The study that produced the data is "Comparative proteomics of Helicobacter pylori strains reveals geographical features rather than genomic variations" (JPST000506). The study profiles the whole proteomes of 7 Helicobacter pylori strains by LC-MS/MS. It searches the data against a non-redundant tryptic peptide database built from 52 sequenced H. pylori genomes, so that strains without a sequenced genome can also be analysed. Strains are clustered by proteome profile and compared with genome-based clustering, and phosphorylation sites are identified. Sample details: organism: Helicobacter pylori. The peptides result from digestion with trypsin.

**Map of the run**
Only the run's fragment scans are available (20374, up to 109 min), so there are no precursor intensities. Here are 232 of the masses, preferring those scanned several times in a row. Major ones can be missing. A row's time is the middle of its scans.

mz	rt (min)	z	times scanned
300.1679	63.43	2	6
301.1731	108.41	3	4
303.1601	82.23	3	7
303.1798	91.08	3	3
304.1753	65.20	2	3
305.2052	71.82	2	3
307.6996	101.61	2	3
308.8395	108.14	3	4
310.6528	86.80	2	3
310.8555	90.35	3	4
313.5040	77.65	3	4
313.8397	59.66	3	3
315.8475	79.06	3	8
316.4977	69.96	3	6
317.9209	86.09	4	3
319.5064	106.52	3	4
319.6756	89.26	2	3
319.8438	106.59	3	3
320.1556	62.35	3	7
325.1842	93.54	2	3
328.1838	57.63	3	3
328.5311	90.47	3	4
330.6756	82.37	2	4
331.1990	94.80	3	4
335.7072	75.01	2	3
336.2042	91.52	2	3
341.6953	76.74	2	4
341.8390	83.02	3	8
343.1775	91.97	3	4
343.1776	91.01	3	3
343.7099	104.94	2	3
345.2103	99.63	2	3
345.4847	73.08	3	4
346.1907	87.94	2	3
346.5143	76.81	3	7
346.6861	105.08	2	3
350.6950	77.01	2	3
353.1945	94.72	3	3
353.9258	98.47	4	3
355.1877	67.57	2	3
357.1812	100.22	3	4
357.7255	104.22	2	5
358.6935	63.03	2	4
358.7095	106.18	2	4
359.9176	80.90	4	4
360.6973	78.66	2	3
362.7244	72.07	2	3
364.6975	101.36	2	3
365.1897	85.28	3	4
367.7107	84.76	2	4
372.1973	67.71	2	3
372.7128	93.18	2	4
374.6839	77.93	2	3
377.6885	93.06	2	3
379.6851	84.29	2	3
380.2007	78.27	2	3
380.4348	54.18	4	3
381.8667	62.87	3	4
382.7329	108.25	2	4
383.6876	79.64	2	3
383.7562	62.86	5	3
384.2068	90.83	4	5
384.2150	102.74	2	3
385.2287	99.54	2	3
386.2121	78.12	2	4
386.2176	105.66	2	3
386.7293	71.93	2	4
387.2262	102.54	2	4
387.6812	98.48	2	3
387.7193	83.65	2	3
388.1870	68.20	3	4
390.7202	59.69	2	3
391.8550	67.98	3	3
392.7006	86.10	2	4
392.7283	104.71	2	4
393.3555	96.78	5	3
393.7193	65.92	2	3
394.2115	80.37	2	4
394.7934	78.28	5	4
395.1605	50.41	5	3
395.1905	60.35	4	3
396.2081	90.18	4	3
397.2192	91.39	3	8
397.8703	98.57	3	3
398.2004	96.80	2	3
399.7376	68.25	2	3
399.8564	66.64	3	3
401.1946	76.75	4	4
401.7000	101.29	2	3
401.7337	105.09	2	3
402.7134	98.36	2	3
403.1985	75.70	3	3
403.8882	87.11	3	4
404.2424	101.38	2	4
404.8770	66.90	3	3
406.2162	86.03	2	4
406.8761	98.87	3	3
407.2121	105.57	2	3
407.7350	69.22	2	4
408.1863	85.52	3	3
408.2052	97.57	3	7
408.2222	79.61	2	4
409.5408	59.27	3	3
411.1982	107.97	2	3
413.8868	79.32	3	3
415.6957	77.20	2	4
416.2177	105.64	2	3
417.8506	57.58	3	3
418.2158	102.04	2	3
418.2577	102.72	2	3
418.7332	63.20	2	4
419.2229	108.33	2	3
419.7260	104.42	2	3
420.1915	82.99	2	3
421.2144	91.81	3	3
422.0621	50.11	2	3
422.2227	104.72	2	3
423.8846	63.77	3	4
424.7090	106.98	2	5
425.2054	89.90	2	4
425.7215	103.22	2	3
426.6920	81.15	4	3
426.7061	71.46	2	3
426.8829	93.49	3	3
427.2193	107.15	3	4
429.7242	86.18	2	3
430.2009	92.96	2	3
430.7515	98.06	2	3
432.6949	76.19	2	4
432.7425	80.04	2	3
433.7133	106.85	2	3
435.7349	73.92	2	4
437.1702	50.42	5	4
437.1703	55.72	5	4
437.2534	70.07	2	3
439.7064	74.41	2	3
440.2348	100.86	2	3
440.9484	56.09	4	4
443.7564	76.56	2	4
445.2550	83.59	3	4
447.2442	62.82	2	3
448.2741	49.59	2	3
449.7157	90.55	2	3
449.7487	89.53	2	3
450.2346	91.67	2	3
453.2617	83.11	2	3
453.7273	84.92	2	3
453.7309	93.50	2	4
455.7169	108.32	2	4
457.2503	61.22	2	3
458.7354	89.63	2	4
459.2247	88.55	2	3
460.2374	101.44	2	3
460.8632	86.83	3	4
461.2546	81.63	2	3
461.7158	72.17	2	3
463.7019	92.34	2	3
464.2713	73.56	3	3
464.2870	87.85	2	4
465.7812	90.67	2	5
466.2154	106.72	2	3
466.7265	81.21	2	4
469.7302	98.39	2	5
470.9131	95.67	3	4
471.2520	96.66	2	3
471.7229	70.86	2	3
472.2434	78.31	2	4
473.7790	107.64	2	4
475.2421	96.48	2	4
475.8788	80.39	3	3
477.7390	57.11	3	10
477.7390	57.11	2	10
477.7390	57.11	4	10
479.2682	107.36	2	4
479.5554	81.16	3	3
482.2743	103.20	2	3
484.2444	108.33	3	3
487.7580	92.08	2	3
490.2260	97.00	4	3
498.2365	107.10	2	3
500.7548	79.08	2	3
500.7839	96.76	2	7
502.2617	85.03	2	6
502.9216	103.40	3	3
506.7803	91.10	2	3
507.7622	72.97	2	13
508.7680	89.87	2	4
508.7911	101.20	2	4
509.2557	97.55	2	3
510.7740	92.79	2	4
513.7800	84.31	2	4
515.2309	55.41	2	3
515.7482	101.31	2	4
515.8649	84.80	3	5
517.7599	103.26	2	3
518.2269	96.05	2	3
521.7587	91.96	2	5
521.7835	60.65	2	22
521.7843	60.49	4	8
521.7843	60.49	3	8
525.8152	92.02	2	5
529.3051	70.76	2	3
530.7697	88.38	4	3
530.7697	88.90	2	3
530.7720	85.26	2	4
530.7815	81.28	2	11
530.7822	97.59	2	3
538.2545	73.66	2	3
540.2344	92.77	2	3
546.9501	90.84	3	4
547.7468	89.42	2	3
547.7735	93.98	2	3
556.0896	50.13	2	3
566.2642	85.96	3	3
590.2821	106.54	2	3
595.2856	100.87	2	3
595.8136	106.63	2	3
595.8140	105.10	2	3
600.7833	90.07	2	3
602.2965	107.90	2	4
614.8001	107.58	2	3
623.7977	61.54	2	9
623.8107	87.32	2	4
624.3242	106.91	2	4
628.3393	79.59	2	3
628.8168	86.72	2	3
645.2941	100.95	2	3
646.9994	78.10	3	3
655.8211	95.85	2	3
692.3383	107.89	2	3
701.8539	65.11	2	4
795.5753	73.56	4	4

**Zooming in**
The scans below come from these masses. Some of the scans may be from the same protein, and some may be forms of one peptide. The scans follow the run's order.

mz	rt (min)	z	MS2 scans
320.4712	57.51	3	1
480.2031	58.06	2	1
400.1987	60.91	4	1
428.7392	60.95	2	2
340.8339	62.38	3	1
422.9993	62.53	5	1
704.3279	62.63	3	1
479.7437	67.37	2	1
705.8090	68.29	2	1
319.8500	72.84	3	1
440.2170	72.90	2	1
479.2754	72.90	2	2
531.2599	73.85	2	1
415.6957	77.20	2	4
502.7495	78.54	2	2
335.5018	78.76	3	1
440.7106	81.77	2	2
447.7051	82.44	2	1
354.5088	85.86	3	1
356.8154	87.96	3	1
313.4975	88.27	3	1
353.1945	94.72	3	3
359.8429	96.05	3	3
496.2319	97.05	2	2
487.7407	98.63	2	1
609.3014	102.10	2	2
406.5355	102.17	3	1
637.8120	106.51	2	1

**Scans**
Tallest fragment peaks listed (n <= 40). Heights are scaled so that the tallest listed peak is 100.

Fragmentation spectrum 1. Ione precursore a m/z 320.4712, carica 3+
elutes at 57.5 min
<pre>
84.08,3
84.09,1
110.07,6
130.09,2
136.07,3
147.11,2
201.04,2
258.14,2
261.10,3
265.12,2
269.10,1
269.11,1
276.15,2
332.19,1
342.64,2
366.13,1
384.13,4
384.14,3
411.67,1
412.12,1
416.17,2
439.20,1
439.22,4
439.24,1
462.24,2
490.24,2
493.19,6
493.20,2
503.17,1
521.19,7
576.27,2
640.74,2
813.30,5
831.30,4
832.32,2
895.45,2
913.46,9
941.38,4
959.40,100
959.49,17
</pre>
Ions assigned: imm. K-NH3 = 84.08 | imm. H = 110.07 | y1-NH3+ = 130.09 | imm. Y = 136.07 | y1+ = 147.11 | y2-H2O+ = 258.14 | b4++ = 261.10 | b5++ = 342.64 | b3+ = 384.13 | y6++ = 411.67 | y3+ = 439.22 | a4+ = 493.19 | b4-H2O+ = 503.17 | b4+ = 521.19 | y4+ = 576.27 | b6+ = 813.30 | p+ = 959.40
Top candidate: HMDHYEK
Estimated probability: 98%

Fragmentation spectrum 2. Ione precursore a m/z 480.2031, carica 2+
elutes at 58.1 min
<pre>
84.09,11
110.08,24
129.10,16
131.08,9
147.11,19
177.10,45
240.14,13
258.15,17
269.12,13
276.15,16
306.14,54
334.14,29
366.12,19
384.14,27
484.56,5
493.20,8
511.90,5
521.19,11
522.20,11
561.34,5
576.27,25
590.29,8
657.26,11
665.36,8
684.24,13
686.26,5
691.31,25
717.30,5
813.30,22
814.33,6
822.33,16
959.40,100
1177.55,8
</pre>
The same neutral mass as scan 1, at another charge. Recurring here: scan 1's b4+, b6+, y1+ and y4+.
Ions assigned: y1+ = 147.11 | y2-H2O+ = 258.15 | y2+ = 276.15 | b3-H2O+ = 366.12 | b4+ = 521.19 | y4+ = 576.27 | b5+ = 684.24 | y5+ = 691.31 | b6+ = 813.30 | y6+ = 822.33
Top candidate: HMDHYEK
Estimated probability: 99%

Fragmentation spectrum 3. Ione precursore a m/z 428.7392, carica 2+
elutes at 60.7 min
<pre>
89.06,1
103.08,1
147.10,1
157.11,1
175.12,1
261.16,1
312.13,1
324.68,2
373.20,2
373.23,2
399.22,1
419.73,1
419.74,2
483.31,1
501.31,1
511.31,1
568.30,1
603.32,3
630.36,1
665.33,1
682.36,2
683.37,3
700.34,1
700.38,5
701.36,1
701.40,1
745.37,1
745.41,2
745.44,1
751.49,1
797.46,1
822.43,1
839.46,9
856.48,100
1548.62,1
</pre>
Ions assigned: y1+ = 175.12 | p-H2O++ = 419.74 | a5+ = 483.31 | b5+ = 511.31 | y6+ = 603.32 | b7-NH3+ = 665.33 | b7+ = 682.36 | y7-NH3+ = 683.37 | y7+ = 700.38
Top candidate: RPGSIGNR
Estimated probability: 90%

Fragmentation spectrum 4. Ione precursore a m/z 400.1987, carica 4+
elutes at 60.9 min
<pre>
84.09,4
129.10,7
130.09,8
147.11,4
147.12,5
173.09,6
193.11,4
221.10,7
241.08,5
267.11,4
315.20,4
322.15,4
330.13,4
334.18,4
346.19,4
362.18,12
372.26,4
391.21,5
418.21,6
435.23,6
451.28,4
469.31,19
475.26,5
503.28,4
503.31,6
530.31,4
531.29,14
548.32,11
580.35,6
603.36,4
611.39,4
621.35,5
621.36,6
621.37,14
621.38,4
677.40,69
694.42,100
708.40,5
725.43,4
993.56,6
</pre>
Ions assigned: y1-NH3+ = 130.09 | a2+ = 173.09 | b3+ = 330.13 | y3+ = 372.26 | y4+ = 469.31 | y5-NH3+ = 580.35 | y6-NH3+ = 708.40 | y6+ = 725.43 | y9-H2O+ = 993.56
Top candidate: AEEQENTAQQPPKK
Estimated probability: 90%

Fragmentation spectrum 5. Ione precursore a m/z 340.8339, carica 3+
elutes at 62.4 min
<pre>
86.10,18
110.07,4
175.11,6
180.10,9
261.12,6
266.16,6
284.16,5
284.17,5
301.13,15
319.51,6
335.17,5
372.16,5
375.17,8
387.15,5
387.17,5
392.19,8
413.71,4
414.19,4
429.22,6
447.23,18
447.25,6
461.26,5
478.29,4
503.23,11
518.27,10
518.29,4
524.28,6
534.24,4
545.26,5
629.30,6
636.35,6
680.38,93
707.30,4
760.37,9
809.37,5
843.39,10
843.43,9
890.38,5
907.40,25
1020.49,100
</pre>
Ions assigned: imm. H = 110.07 | b2+ = 261.12 | y2+ = 284.17 | internal-AYH = 372.16 | b3+ = 375.17 | y3-H2O+ = 429.22 | y3+ = 447.23 | b4+ = 503.23 | y4+ = 518.27 | y5-NH3+ = 629.30 | y6+ = 760.37 | y7-NH3+ = 890.38 | y7+ = 907.40 | p+ = 1020.49
Top candidate: IM[Oxidation]NQAYHK
Estimated probability: 99%

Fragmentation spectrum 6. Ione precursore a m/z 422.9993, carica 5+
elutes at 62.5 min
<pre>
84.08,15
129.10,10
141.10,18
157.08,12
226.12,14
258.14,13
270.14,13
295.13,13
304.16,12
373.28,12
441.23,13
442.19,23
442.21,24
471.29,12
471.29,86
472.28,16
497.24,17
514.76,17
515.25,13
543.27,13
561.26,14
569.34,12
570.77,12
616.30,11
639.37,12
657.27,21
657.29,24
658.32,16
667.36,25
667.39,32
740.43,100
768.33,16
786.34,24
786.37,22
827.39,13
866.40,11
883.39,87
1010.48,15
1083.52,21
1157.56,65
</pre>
Ions assigned: y7+++ = 295.13 | y2+ = 304.16 | b7-NH3++ = 442.21 | b4-H2O+ = 497.24 | b8++ = 514.76 | b4+ = 515.25 | b9-NH3++ = 570.77 | b5+ = 616.30 | y5+ = 657.29 | y6-H2O+ = 768.33 | y6+ = 786.34 | y7+ = 883.39 | b8-H2O+ = 1010.48 | b9+ = 1157.56
Top candidate: KQEETQRQEAPEDTHER
Estimated probability: 99%

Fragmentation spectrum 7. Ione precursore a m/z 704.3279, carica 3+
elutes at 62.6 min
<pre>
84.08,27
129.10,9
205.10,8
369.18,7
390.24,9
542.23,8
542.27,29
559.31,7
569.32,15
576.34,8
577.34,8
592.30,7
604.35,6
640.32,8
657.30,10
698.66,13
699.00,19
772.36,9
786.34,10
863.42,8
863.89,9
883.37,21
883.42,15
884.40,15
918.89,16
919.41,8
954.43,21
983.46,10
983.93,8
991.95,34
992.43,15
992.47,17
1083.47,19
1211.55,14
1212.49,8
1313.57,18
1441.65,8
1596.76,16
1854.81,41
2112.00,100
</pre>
Ions assigned: imm. K-NH3 = 84.08 | b3-NH3+ = 369.18 | y9++ = 542.23 | y4+ = 542.27 | y5+ = 657.30 | p-NH3+++ = 698.66 | y6+ = 786.34 | b7-NH3+ = 883.42 | y15-H2O++ = 918.89 | y15-NH3++ = 919.41 | y8+ = 954.43 | y16++ = 991.95 | y9+ = 1083.47 | y10+ = 1211.55 | y13+ = 1596.76 | y15+ = 1854.81
Top candidate: KQEETQRQEAPEDTHER
Estimated probability: 99%

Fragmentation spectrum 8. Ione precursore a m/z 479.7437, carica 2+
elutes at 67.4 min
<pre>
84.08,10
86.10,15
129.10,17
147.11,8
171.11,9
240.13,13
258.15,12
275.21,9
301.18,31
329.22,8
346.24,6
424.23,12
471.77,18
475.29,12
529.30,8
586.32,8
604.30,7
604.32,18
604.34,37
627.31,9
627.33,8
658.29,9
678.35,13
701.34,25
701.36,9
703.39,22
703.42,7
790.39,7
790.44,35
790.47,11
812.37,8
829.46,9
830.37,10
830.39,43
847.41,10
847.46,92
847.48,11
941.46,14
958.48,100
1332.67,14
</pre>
Ions assigned: imm. K-NH3 = 84.08 | imm. L/I = 86.10 | y1+ = 147.11 | b2-H2O+ = 240.13 | b2+ = 258.15 | y3+ = 301.18 | y5+ = 529.30 | y6-NH3+ = 627.31 | b6+ = 658.29 | y7+ = 701.34 | b8+ = 812.37 | y8+ = 830.39 | p+ = 958.48
Top candidate: KEGDLDGPK
Estimated probability: 99%

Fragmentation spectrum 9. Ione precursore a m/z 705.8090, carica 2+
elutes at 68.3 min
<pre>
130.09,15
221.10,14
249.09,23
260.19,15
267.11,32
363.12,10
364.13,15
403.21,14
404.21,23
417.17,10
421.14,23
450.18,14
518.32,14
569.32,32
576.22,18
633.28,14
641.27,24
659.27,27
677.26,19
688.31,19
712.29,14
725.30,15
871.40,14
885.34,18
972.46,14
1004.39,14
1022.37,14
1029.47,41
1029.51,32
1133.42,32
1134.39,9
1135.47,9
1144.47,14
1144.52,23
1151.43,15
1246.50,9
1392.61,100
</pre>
Ions assigned: y1-NH3+ = 130.09 | b2+ = 267.11 | b3-H2O+ = 364.13 | b4-H2O+ = 421.14 | b10++ = 576.22 | b6+ = 677.26 | y7+ = 871.40 | y8+ = 972.46 | b9-H2O+ = 1004.39 | b9+ = 1022.37 | y9+ = 1029.47 | b10-H2O+ = 1133.42 | y10+ = 1144.52 | b10+ = 1151.43 | b11-H2O+ = 1246.50
Top candidate: EHDGTHSEEELK
Estimated probability: 99%

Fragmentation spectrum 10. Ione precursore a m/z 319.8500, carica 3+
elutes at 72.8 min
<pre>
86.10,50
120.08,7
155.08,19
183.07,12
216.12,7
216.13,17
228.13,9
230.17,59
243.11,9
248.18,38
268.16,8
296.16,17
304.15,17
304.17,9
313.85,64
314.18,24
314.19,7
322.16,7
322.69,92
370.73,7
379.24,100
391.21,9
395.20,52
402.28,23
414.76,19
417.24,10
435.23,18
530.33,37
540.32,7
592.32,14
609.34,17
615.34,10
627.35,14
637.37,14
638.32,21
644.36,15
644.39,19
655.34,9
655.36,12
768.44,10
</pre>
Ions assigned: imm. L/I = 86.10 | b2-H2O+ = 183.07 | internal-NQ = 243.11 | b3-H2O+ = 296.16 | p-H2O+++ = 313.85 | b3+ = 314.18 | y5++ = 322.69 | y6-NH3++ = 370.73 | y6++ = 379.24 | y3+ = 402.28 | y7++ = 414.76 | y4+ = 530.33 | y5-NH3+ = 627.35 | b6-NH3+ = 638.32 | y5+ = 644.39 | b6+ = 655.34
Top candidate: EALNQVRK
Estimated probability: 98%

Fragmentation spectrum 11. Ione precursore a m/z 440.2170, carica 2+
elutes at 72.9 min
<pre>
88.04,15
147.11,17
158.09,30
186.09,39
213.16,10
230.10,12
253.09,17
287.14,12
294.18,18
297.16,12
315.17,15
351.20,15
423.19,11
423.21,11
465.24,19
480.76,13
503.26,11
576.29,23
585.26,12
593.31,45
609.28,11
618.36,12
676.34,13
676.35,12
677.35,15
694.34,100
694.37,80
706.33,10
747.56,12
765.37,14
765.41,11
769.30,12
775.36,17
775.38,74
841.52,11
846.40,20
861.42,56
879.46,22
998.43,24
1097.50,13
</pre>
Ions assigned: y1+ = 147.11 | a2+ = 158.09 | b2+ = 186.09 | b3+ = 287.14 | y2+ = 294.18 | y3+ = 351.20 | y4+ = 465.24 | y5-NH3+ = 576.29 | y5+ = 593.31 | y6-H2O+ = 676.34 | y6+ = 694.34
Top candidate: NATQNGFK
Estimated probability: 99%

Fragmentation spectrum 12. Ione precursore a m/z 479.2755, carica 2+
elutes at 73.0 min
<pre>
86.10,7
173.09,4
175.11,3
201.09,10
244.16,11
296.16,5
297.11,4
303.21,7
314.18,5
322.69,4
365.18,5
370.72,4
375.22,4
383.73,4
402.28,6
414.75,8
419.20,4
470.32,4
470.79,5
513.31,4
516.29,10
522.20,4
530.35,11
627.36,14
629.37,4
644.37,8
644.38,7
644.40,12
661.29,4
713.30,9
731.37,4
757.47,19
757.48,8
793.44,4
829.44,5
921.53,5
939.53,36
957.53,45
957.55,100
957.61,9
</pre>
The same neutral mass as scan 10, at another charge and at about the same time. The peaks in common include that scan's b3+, y3+, y5+, y5++ and y7++.
Ions assigned: imm. L/I = 86.10 | b2+ = 201.09 | b3-H2O+ = 296.16 | y2+ = 303.21 | b3+ = 314.18 | y5++ = 322.69 | y6-NH3++ = 370.72 | y3+ = 402.28 | y7++ = 414.75 | y4-NH3+ = 513.31 | y4+ = 530.35 | y5-NH3+ = 627.36 | y5+ = 644.38 | y6+ = 757.47 | b7-H2O+ = 793.44
Top candidate: EALNQVRK
Estimated probability: 99%

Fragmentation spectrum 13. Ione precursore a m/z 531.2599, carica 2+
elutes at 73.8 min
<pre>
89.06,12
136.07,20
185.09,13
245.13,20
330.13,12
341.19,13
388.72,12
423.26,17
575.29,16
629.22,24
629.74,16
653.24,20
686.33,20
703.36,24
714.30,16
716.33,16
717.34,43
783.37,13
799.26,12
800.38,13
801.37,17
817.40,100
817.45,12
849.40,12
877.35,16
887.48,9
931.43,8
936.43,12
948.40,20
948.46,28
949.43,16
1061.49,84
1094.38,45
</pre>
Ions assigned: y2+ = 341.19 | y4+ = 575.29 | y5-NH3+ = 686.33 | y5+ = 703.36 | y6-NH3+ = 800.38 | y6+ = 817.40 | y7-NH3+ = 931.43
Top candidate: IMNQAYH[Carbamidomethyl]K
Estimated probability: 70%
Competing matches: another sequence or form - 30%

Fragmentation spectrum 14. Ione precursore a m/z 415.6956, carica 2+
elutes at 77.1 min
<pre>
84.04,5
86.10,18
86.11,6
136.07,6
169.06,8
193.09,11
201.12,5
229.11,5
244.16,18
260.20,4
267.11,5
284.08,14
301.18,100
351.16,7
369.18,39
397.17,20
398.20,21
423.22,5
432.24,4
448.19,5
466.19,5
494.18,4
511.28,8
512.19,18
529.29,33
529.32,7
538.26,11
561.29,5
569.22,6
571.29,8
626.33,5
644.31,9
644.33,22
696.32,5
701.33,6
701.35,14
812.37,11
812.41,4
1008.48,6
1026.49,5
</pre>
Ions assigned: imm. E-H2O = 84.04 | imm. L/I = 86.10 | b2-H2O+ = 169.06 | internal-DL = 229.11 | y2+ = 244.16 | b3-H2O+ = 284.08 | y3+ = 301.18 | b4-H2O+ = 397.17 | y4-H2O+ = 398.20 | y5-H2O+ = 511.28 | b5-H2O+ = 512.19 | y5+ = 529.29 | b6-H2O+ = 569.22 | y6+ = 644.31
Top candidate: EGDLDGPK
Estimated probability: 99%

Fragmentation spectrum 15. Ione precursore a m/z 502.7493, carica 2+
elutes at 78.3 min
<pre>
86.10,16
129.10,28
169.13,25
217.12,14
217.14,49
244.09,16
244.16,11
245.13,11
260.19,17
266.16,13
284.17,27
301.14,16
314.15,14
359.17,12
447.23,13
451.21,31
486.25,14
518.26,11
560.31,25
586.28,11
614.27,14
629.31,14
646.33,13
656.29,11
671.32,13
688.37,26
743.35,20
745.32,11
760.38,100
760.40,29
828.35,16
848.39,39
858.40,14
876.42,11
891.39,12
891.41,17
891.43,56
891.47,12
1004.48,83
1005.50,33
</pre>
Compared with scan 5, this peptide measures about 16.00 Da lighter. Shared peaks include scan 5's y2+, y3+, y4+ and y6+. Shifted by that mass: that scan's b2+ to 245.13, b3+ to 359.17, y7+ to 891.41.
Ions assigned: imm. L/I = 86.10 | y1-H2O+ = 129.10 | a2+ = 217.14 | b2+ = 245.13 | y2+ = 284.17 | internal-NQA = 314.15 | b3+ = 359.17 | y3+ = 447.23 | y4+ = 518.26 | y5-NH3+ = 629.31 | y5+ = 646.33 | y6-NH3+ = 743.35 | y6+ = 760.38 | b7+ = 858.40 | y7+ = 891.41
Top candidate: IMNQAYHK
Estimated probability: 99%

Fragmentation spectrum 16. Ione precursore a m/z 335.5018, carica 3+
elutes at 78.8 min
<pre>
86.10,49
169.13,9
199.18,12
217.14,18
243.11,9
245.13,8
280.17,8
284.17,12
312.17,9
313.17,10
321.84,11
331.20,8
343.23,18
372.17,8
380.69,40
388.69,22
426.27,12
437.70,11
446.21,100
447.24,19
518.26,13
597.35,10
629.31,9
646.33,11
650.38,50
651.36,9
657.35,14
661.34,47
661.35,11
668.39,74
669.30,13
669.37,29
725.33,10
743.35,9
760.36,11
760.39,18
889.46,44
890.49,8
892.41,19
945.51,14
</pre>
Same neutral mass as scan 15, at another charge and at about the same time. Shared peaks include that scan's b2+, y2+, y3+, y4+, y5+ and y6+.
Ions assigned: imm. L/I = 86.10 | a2+ = 217.14 | b2+ = 245.13 | y2+ = 284.17 | internal-AYH = 372.17 | y6++ = 380.69 | y7-NH3++ = 437.70 | y7++ = 446.21 | y3+ = 447.24 | y4+ = 518.26 | y5-NH3+ = 629.31 | y5+ = 646.33 | y6-NH3+ = 743.35 | y6+ = 760.39
Top candidate: IMNQAYHK
Estimated probability: 99%

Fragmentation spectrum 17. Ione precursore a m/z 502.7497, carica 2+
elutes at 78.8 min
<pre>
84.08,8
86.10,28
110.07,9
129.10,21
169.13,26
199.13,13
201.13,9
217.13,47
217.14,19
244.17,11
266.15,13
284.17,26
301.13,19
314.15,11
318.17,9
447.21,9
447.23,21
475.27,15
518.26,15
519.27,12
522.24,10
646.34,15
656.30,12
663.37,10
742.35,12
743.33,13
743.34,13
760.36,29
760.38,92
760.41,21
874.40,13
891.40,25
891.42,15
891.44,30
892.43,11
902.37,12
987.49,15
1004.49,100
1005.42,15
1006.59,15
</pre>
The same precursor as scan 15. Recurring here: scan 15's y2+, y3+, y5+, y6+ and y7+.
Ions assigned: imm. L/I = 86.10 | y1-H2O+ = 129.10 | a2+ = 217.14 | y2+ = 284.17 | internal-NQA = 314.15 | y3+ = 447.23 | y5+ = 646.34 | y6-NH3+ = 743.34 | y6+ = 760.38 | y7-NH3+ = 874.40 | y7+ = 891.42
Top candidate: IMNQAYHK
Estimated probability: 99%

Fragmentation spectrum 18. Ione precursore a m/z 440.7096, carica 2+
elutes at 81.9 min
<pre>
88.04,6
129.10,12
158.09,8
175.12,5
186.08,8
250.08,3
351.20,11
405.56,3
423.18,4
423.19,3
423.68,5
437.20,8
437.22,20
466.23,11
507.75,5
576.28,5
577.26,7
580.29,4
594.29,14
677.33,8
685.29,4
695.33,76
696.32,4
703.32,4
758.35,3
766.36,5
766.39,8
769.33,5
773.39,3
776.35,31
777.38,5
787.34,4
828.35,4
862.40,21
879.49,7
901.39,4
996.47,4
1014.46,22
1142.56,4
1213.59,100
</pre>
Relative to scan 11, the neutral mass is about 0.99 Da heavier. The peaks in common include scan 11's b2+ and y3+. Shifted by that mass: scan 11's y4+ to 466.23, y5+ to 594.29, y6+ to 695.33.
Ions assigned: a2+ = 158.09 | b2+ = 186.08 | y3+ = 351.20 | y4+ = 466.23 | y5-NH3+ = 577.26 | y5+ = 594.29 | y6-H2O+ = 677.33 | y6+ = 695.33 | y7+ = 766.36
Top candidate: NATQN[Deamidated]GFK
Estimated probability: 99%

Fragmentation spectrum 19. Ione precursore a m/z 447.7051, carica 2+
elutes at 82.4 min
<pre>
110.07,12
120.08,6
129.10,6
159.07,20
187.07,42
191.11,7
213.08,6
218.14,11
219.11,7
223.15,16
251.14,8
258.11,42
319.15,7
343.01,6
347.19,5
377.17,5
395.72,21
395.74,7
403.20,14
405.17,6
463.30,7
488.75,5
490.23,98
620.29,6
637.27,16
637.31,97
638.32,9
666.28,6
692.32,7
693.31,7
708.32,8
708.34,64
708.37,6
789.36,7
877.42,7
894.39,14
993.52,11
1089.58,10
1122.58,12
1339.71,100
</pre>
Ions assigned: imm. F = 120.08 | a2+ = 159.07 | b2+ = 187.07 | internal-AF-CO = 191.11 | internal-AF = 219.11 | b3+ = 258.11 | y5++ = 319.15 | y3+ = 403.20 | b4+ = 405.17 | y4+ = 490.23 | y5-NH3+ = 620.29 | y5+ = 637.31 | y6+ = 708.34
Top candidate: DAAFSNNR
Estimated probability: 95%

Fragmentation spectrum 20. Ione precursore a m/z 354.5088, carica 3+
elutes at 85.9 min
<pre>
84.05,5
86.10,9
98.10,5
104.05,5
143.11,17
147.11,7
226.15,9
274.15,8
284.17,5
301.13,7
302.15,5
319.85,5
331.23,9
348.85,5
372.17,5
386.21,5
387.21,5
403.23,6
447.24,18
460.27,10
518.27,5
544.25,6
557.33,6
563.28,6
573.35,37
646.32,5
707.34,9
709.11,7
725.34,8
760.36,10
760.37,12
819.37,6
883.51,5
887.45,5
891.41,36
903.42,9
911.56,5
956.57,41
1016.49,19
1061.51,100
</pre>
Compared with scan 17, this peptide measures about 57.02 Da heavier. Shared peaks include that scan's y2+, y3+, y6+ and y7+.
Ions assigned: imm. L/I = 86.10 | imm. M = 104.05 | y1+ = 147.11 | a2+ = 274.15 | y2+ = 284.17 | b2+ = 302.15 | y6-NH3++ = 372.17 | y3+ = 447.24 | y4+ = 518.27 | b4+ = 544.25 | y5+ = 646.32 | y6+ = 760.37 | y7+ = 891.41 | p+ = 1061.51
Top candidate: [Carbamidomethyl]-IMNQAYHK
Estimated probability: 80%
Competing matches: another sequence or form - 20%

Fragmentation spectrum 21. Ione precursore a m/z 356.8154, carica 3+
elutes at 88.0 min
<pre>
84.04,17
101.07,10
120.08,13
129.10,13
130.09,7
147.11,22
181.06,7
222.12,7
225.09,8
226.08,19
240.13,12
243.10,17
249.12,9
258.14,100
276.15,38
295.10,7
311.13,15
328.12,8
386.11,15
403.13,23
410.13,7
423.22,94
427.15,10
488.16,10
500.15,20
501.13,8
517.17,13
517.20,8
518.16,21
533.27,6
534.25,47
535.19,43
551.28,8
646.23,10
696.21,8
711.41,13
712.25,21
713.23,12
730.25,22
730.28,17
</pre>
Ions assigned: imm. E-H2O = 84.04 | imm. F = 120.08 | y1-H2O+ = 129.10 | y1-NH3+ = 130.09 | y1+ = 147.11 | b2-H2O+ = 225.09 | b2-NH3+ = 226.08 | b2+ = 243.10 | y2-H2O+ = 258.14 | y2+ = 276.15 | b3-NH3+ = 386.11 | b3+ = 403.13 | y3+ = 423.22 | b4-H2O+ = 500.15 | b4-NH3+ = 501.13 | b4+ = 518.16 | y4-H2O+ = 533.27 | y4-NH3+ = 534.25 | y4+ = 551.28 | b5+ = 646.23
Top candidate: QNC[Carbamidomethyl]DQFEK
Estimated probability: 99%

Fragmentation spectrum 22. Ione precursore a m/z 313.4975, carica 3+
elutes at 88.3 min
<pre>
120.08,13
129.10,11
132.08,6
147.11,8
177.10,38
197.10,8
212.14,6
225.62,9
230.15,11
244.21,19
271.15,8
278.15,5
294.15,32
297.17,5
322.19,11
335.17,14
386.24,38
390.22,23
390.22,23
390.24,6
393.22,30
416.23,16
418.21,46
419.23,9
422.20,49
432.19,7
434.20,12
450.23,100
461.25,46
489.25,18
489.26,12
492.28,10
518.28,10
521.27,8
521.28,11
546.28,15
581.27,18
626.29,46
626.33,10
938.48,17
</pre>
Ions assigned: imm. F = 120.08 | y1+ = 147.11 | b2-NH3+ = 197.10 | y4++ = 225.62 | y2-CH4SO+ = 230.15 | b3+ = 271.15 | y2+ = 294.15 | y4-CH4SO+ = 386.24 | a4+ = 390.22 | y3+ = 393.22 | b4+ = 418.21 | y4+ = 450.23 | b5+ = 489.26 | a6+ = 518.28 | y5+ = 521.27 | b6+ = 546.28 | p+ = 938.48
Top candidate: GRGFAGVM[Oxidation]K
Estimated probability: 99%

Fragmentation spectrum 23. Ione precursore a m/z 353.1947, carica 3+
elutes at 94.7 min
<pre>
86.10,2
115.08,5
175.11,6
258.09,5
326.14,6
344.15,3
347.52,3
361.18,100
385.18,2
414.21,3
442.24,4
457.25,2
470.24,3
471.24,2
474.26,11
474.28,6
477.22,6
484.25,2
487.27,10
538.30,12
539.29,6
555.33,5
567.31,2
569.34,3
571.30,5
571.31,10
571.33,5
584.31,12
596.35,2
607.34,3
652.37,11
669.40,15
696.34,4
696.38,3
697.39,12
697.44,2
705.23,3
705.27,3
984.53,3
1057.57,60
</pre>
Ions assigned: imm. L/I = 86.10 | y3-NH3+ = 344.15 | p-NH3+++ = 347.52 | y3+ = 361.18 | y7-NH3++ = 414.21 | y4+ = 474.26 | b4+ = 584.31 | a5+ = 669.40 | b5+ = 697.39 | p+ = 1057.57
Top candidate: [Carbamidomethyl]-RLQELEGR
Estimated probability: 20%
Competing matches: RLQE[Carbamidomethyl]LEGR - 10%; another sequence or form - 70%

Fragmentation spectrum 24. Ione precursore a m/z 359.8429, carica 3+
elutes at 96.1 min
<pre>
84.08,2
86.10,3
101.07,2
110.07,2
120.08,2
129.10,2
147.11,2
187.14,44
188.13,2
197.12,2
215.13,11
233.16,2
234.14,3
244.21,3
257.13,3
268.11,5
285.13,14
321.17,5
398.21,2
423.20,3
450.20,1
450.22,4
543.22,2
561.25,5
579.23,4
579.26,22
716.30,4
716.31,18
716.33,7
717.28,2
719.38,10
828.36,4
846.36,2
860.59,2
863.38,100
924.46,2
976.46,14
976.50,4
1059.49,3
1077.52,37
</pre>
Ions assigned: imm. K-NH3 = 84.08 | imm. L/I = 86.10 | imm. H = 110.07 | y1-H2O+ = 129.10 | y1+ = 147.11 | a2+ = 187.14 | b2-H2O+ = 197.12 | b2+ = 215.13 | y2+ = 234.14 | internal-FH = 285.13 | y3+ = 321.17 | internal-IFH = 398.21 | y7-H2O++ = 423.20 | y4+ = 450.22 | y5-H2O+ = 561.25 | y5+ = 579.26 | y6+ = 716.33 | y7-NH3+ = 846.36 | y7+ = 863.38 | y8+ = 976.46 | p+ = 1077.52
Top candidate: TIFHEESSK
Estimated probability: 99%

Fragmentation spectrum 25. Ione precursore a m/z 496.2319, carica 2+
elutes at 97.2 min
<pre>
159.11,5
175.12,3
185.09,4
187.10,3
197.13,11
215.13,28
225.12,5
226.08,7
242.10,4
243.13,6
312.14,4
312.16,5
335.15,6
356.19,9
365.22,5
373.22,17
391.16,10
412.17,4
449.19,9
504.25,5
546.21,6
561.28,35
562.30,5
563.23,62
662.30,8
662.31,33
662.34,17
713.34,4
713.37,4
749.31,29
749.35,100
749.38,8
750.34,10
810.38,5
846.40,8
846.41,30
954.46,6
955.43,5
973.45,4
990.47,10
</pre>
Ions assigned: y1+ = 175.12 | internal-SV = 187.10 | a2+ = 215.13 | b2+ = 243.13 | b3-H2O+ = 312.16 | y2+ = 335.15 | y3+ = 449.19 | y4-NH3+ = 546.21 | y4+ = 563.23 | y5+ = 662.30 | y6+ = 749.35
Top candidate: EISVNNC[Carbamidomethyl]R
Estimated probability: 99%

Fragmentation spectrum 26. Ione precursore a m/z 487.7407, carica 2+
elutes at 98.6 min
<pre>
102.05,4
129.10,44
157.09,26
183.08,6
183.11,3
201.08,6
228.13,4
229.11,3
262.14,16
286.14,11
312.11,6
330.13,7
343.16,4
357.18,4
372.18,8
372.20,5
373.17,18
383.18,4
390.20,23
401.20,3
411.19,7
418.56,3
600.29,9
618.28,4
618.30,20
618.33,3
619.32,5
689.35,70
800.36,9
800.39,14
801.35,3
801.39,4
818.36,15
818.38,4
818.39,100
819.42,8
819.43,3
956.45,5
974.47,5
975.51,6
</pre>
Ions assigned: a2+ = 129.10 | b2+ = 157.09 | internal-VQ = 228.13 | y2+ = 262.14 | b3+ = 286.14 | internal-VQD = 343.16 | b4+ = 357.18 | y3-H2O+ = 372.18 | y3-NH3+ = 373.17 | y3+ = 390.20 | y5-H2O+ = 600.29 | y5+ = 618.30 | y6+ = 689.35 | y7-H2O+ = 800.36 | y7-NH3+ = 801.35 | y7+ = 818.39 | p+ = 974.47
Top candidate: GVEAEVQDK
Estimated probability: 99%

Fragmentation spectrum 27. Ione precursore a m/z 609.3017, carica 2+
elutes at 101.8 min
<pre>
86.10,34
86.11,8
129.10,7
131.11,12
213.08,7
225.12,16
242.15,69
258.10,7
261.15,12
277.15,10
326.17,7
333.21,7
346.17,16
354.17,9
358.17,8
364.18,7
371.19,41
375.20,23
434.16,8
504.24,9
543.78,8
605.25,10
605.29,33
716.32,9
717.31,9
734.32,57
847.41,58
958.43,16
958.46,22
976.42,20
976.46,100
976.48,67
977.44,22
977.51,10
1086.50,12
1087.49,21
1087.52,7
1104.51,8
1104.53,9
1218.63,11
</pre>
Ions assigned: imm. L/I = 86.10 | b2-NH3+ = 225.12 | b2+ = 242.15 | y2+ = 261.15 | b3-NH3+ = 354.17 | y3-NH3+ = 358.17 | b3+ = 371.19 | y3+ = 375.20 | y4+ = 504.24 | y5+ = 605.29 | y6-H2O+ = 716.32 | y6-NH3+ = 717.31 | y6+ = 734.32 | y7+ = 847.41 | y8-H2O+ = 958.46 | y8+ = 976.46 | y9-H2O+ = 1086.50 | y9-NH3+ = 1087.49 | y9+ = 1104.51
Top candidate: IQEIETENNK
Estimated probability: 99%

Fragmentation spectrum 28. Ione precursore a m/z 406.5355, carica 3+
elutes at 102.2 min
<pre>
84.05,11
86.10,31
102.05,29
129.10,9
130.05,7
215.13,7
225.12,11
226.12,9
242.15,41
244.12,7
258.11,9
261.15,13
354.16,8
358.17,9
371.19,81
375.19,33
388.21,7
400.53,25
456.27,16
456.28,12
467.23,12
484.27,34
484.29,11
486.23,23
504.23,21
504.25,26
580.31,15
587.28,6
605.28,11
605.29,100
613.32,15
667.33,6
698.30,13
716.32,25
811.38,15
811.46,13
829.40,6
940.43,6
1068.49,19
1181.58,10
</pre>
The same neutral mass as scan 27, in a different charge state and at about the same time. The peaks in common include scan 27's b2+, b3+, y2+, y3+, y4+ and y5+.
Ions assigned: imm. L/I = 86.10 | imm. E = 102.05 | y1-H2O+ = 129.10 | b2-NH3+ = 225.12 | b2+ = 242.15 | y2-NH3+ = 244.12 | internal-QE = 258.11 | y2+ = 261.15 | b3-NH3+ = 354.16 | y3-NH3+ = 358.17 | b3+ = 371.19 | y3+ = 375.19 | p-H2O+++ = 400.53 | a4+ = 456.28 | b4+ = 484.27 | y4-H2O+ = 486.23 | y4+ = 504.25 | y5-H2O+ = 587.28 | y5+ = 605.29 | b5+ = 613.32 | y6-H2O+ = 716.32 | y7-H2O+ = 829.40 | b8-NH3+ = 940.43
Top candidate: IQEIETENNK
Estimated probability: 99%

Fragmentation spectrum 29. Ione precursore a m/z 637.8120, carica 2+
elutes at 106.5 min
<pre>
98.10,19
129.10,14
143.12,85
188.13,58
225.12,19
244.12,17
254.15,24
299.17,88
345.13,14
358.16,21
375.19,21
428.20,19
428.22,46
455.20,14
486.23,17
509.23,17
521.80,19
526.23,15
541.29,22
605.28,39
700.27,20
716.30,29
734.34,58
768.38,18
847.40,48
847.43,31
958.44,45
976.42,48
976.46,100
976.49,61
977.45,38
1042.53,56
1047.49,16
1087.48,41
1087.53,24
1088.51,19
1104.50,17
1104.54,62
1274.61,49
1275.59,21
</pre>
Against scan 27, the neutral mass is about 57.02 Da heavier. The peaks in common include scan 27's y3+, y5+, y7+, y8+ and y9+. Moved by the same mass: that scan's b2+ to 299.17, b3+ to 428.22.
Ions assigned: b2+ = 299.17 | y3+ = 375.19 | b3+ = 428.22 | y4-H2O+ = 486.23 | b4+ = 541.29 | y5+ = 605.28 | y6+ = 734.34 | y7+ = 847.43 | y8-H2O+ = 958.44 | y8+ = 976.46 | y9-NH3+ = 1087.48 | y9+ = 1104.50 | p+ = 1274.61
Top candidate: [Carbamidomethyl]-IQEIETENNK
Estimated probability: 90%

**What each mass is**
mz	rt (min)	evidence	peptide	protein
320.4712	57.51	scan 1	HMDHYEK	a variant or close relative of Neuraminyllactose-binding hemagglutinin (A0AAD1G3T1)
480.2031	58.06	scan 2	HMDHYEK	a variant or close relative of Neuraminyllactose-binding hemagglutinin (A0AAD1G3T1)
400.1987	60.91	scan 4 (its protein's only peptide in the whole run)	AEEQENTAQQPPKK	fliL (rests on one peptide)
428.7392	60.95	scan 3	RPGSIGNR	rplC
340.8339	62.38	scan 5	IM[Oxidation]NQAYHK	Neuraminyllactose-binding hemagglutinin (A0AAD1G3T1)
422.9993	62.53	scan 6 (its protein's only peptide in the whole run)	KQEETQRQEAPEDTHER	Uncharacterized protein (A0AAE7TS88) (rests on one peptide)
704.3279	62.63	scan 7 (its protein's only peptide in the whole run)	KQEETQRQEAPEDTHER	Uncharacterized protein (A0AAE7TS88) (rests on one peptide)
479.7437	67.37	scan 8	KEGDLDGPK	Iron-sulfur cluster-binding protein (A0A438W3E0)
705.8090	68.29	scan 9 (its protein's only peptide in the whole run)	EHDGTHSEEELK	HlyC/CorC family transporter (A0A221J920) (rests on one peptide)
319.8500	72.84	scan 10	EALNQVRK	ATP-binding protein (A0A7Z6SR14)
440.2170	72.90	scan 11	NATQNGFK	Iron-sulfur cluster-binding protein (A0A438W3E0)
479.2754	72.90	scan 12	EALNQVRK	ATP-binding protein (A0A7Z6SR14)
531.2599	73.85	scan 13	IMNQAYH[Carbamidomethyl]K (uncertain)	Neuraminyllactose-binding hemagglutinin (A0AAD1G3T1), if the peptide is right
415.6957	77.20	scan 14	EGDLDGPK	Iron-sulfur cluster-binding protein (A0A438W3E0)
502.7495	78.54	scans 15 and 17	IMNQAYHK	Neuraminyllactose-binding hemagglutinin (A0AAD1G3T1)
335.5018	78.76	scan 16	IMNQAYHK	Neuraminyllactose-binding hemagglutinin (A0AAD1G3T1)
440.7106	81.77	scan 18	NATQN[Deamidated]GFK	Iron-sulfur cluster-binding protein (A0A438W3E0)
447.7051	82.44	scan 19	DAAFSNNR	cag17
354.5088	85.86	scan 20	[Carbamidomethyl]-IMNQAYHK (uncertain)	Neuraminyllactose-binding hemagglutinin (A0AAD1G3T1), if the peptide is right
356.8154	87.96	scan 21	QNC[Carbamidomethyl]DQFEK	ALB of Bos taurus, a contaminant
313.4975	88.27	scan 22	GRGFAGVM[Oxidation]K	rplC
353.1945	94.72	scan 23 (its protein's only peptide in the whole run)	[Carbamidomethyl]-RLQELEGR (only a guess)	Helix-turn-helix domain-containing protein (A0A2T6VHI6), if the peptide is right (rests on one peptide)
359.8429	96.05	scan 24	TIFHEESSK	a variant or close relative of COG2958 family protein (A0AAE7TSC9)
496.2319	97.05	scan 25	EISVNNC[Carbamidomethyl]R	COG2958 family protein (A0AAE7TSC9)
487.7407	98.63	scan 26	GVEAEVQDK	pgbB
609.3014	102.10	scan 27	IQEIETENNK	cag17
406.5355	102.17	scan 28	IQEIETENNK	cag17
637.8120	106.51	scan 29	[Carbamidomethyl]-IQEIETENNK	cag17

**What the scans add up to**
- Scans 1, 2, 5, 15, 16 and 17: 2 peptides of Neuraminyllactose-binding hemagglutinin (HPATCC43504_01196, A0AAD1G3T1) or of its close relatives. Scans 13 and 20 may belong here too.
- Scans 3 and 22: 2 peptides of Large ribosomal subunit protein uL3 (rplC, P56031). These scans cover residues 102-110 and 128-135 of its 191 residues.
- Scans 8, 11, 14 and 18: 3 peptides of Iron-sulfur cluster-binding protein (DD776_01115, A0A438W3E0). These scans cover residues 77-84 and 280-288 of its 481 residues.
- Scans 19, 27, 28 and 29: 2 peptides of Cag pathogenicity island protein 17 (cag17, A0A2Z5W5I9). These scans cover residues 205-214 and 277-284 of its 306 residues.
- Scans 24 and 25: 2 peptides of COG2958 family protein (HG562_02680, A0AAE7TSC9) or of its close relatives.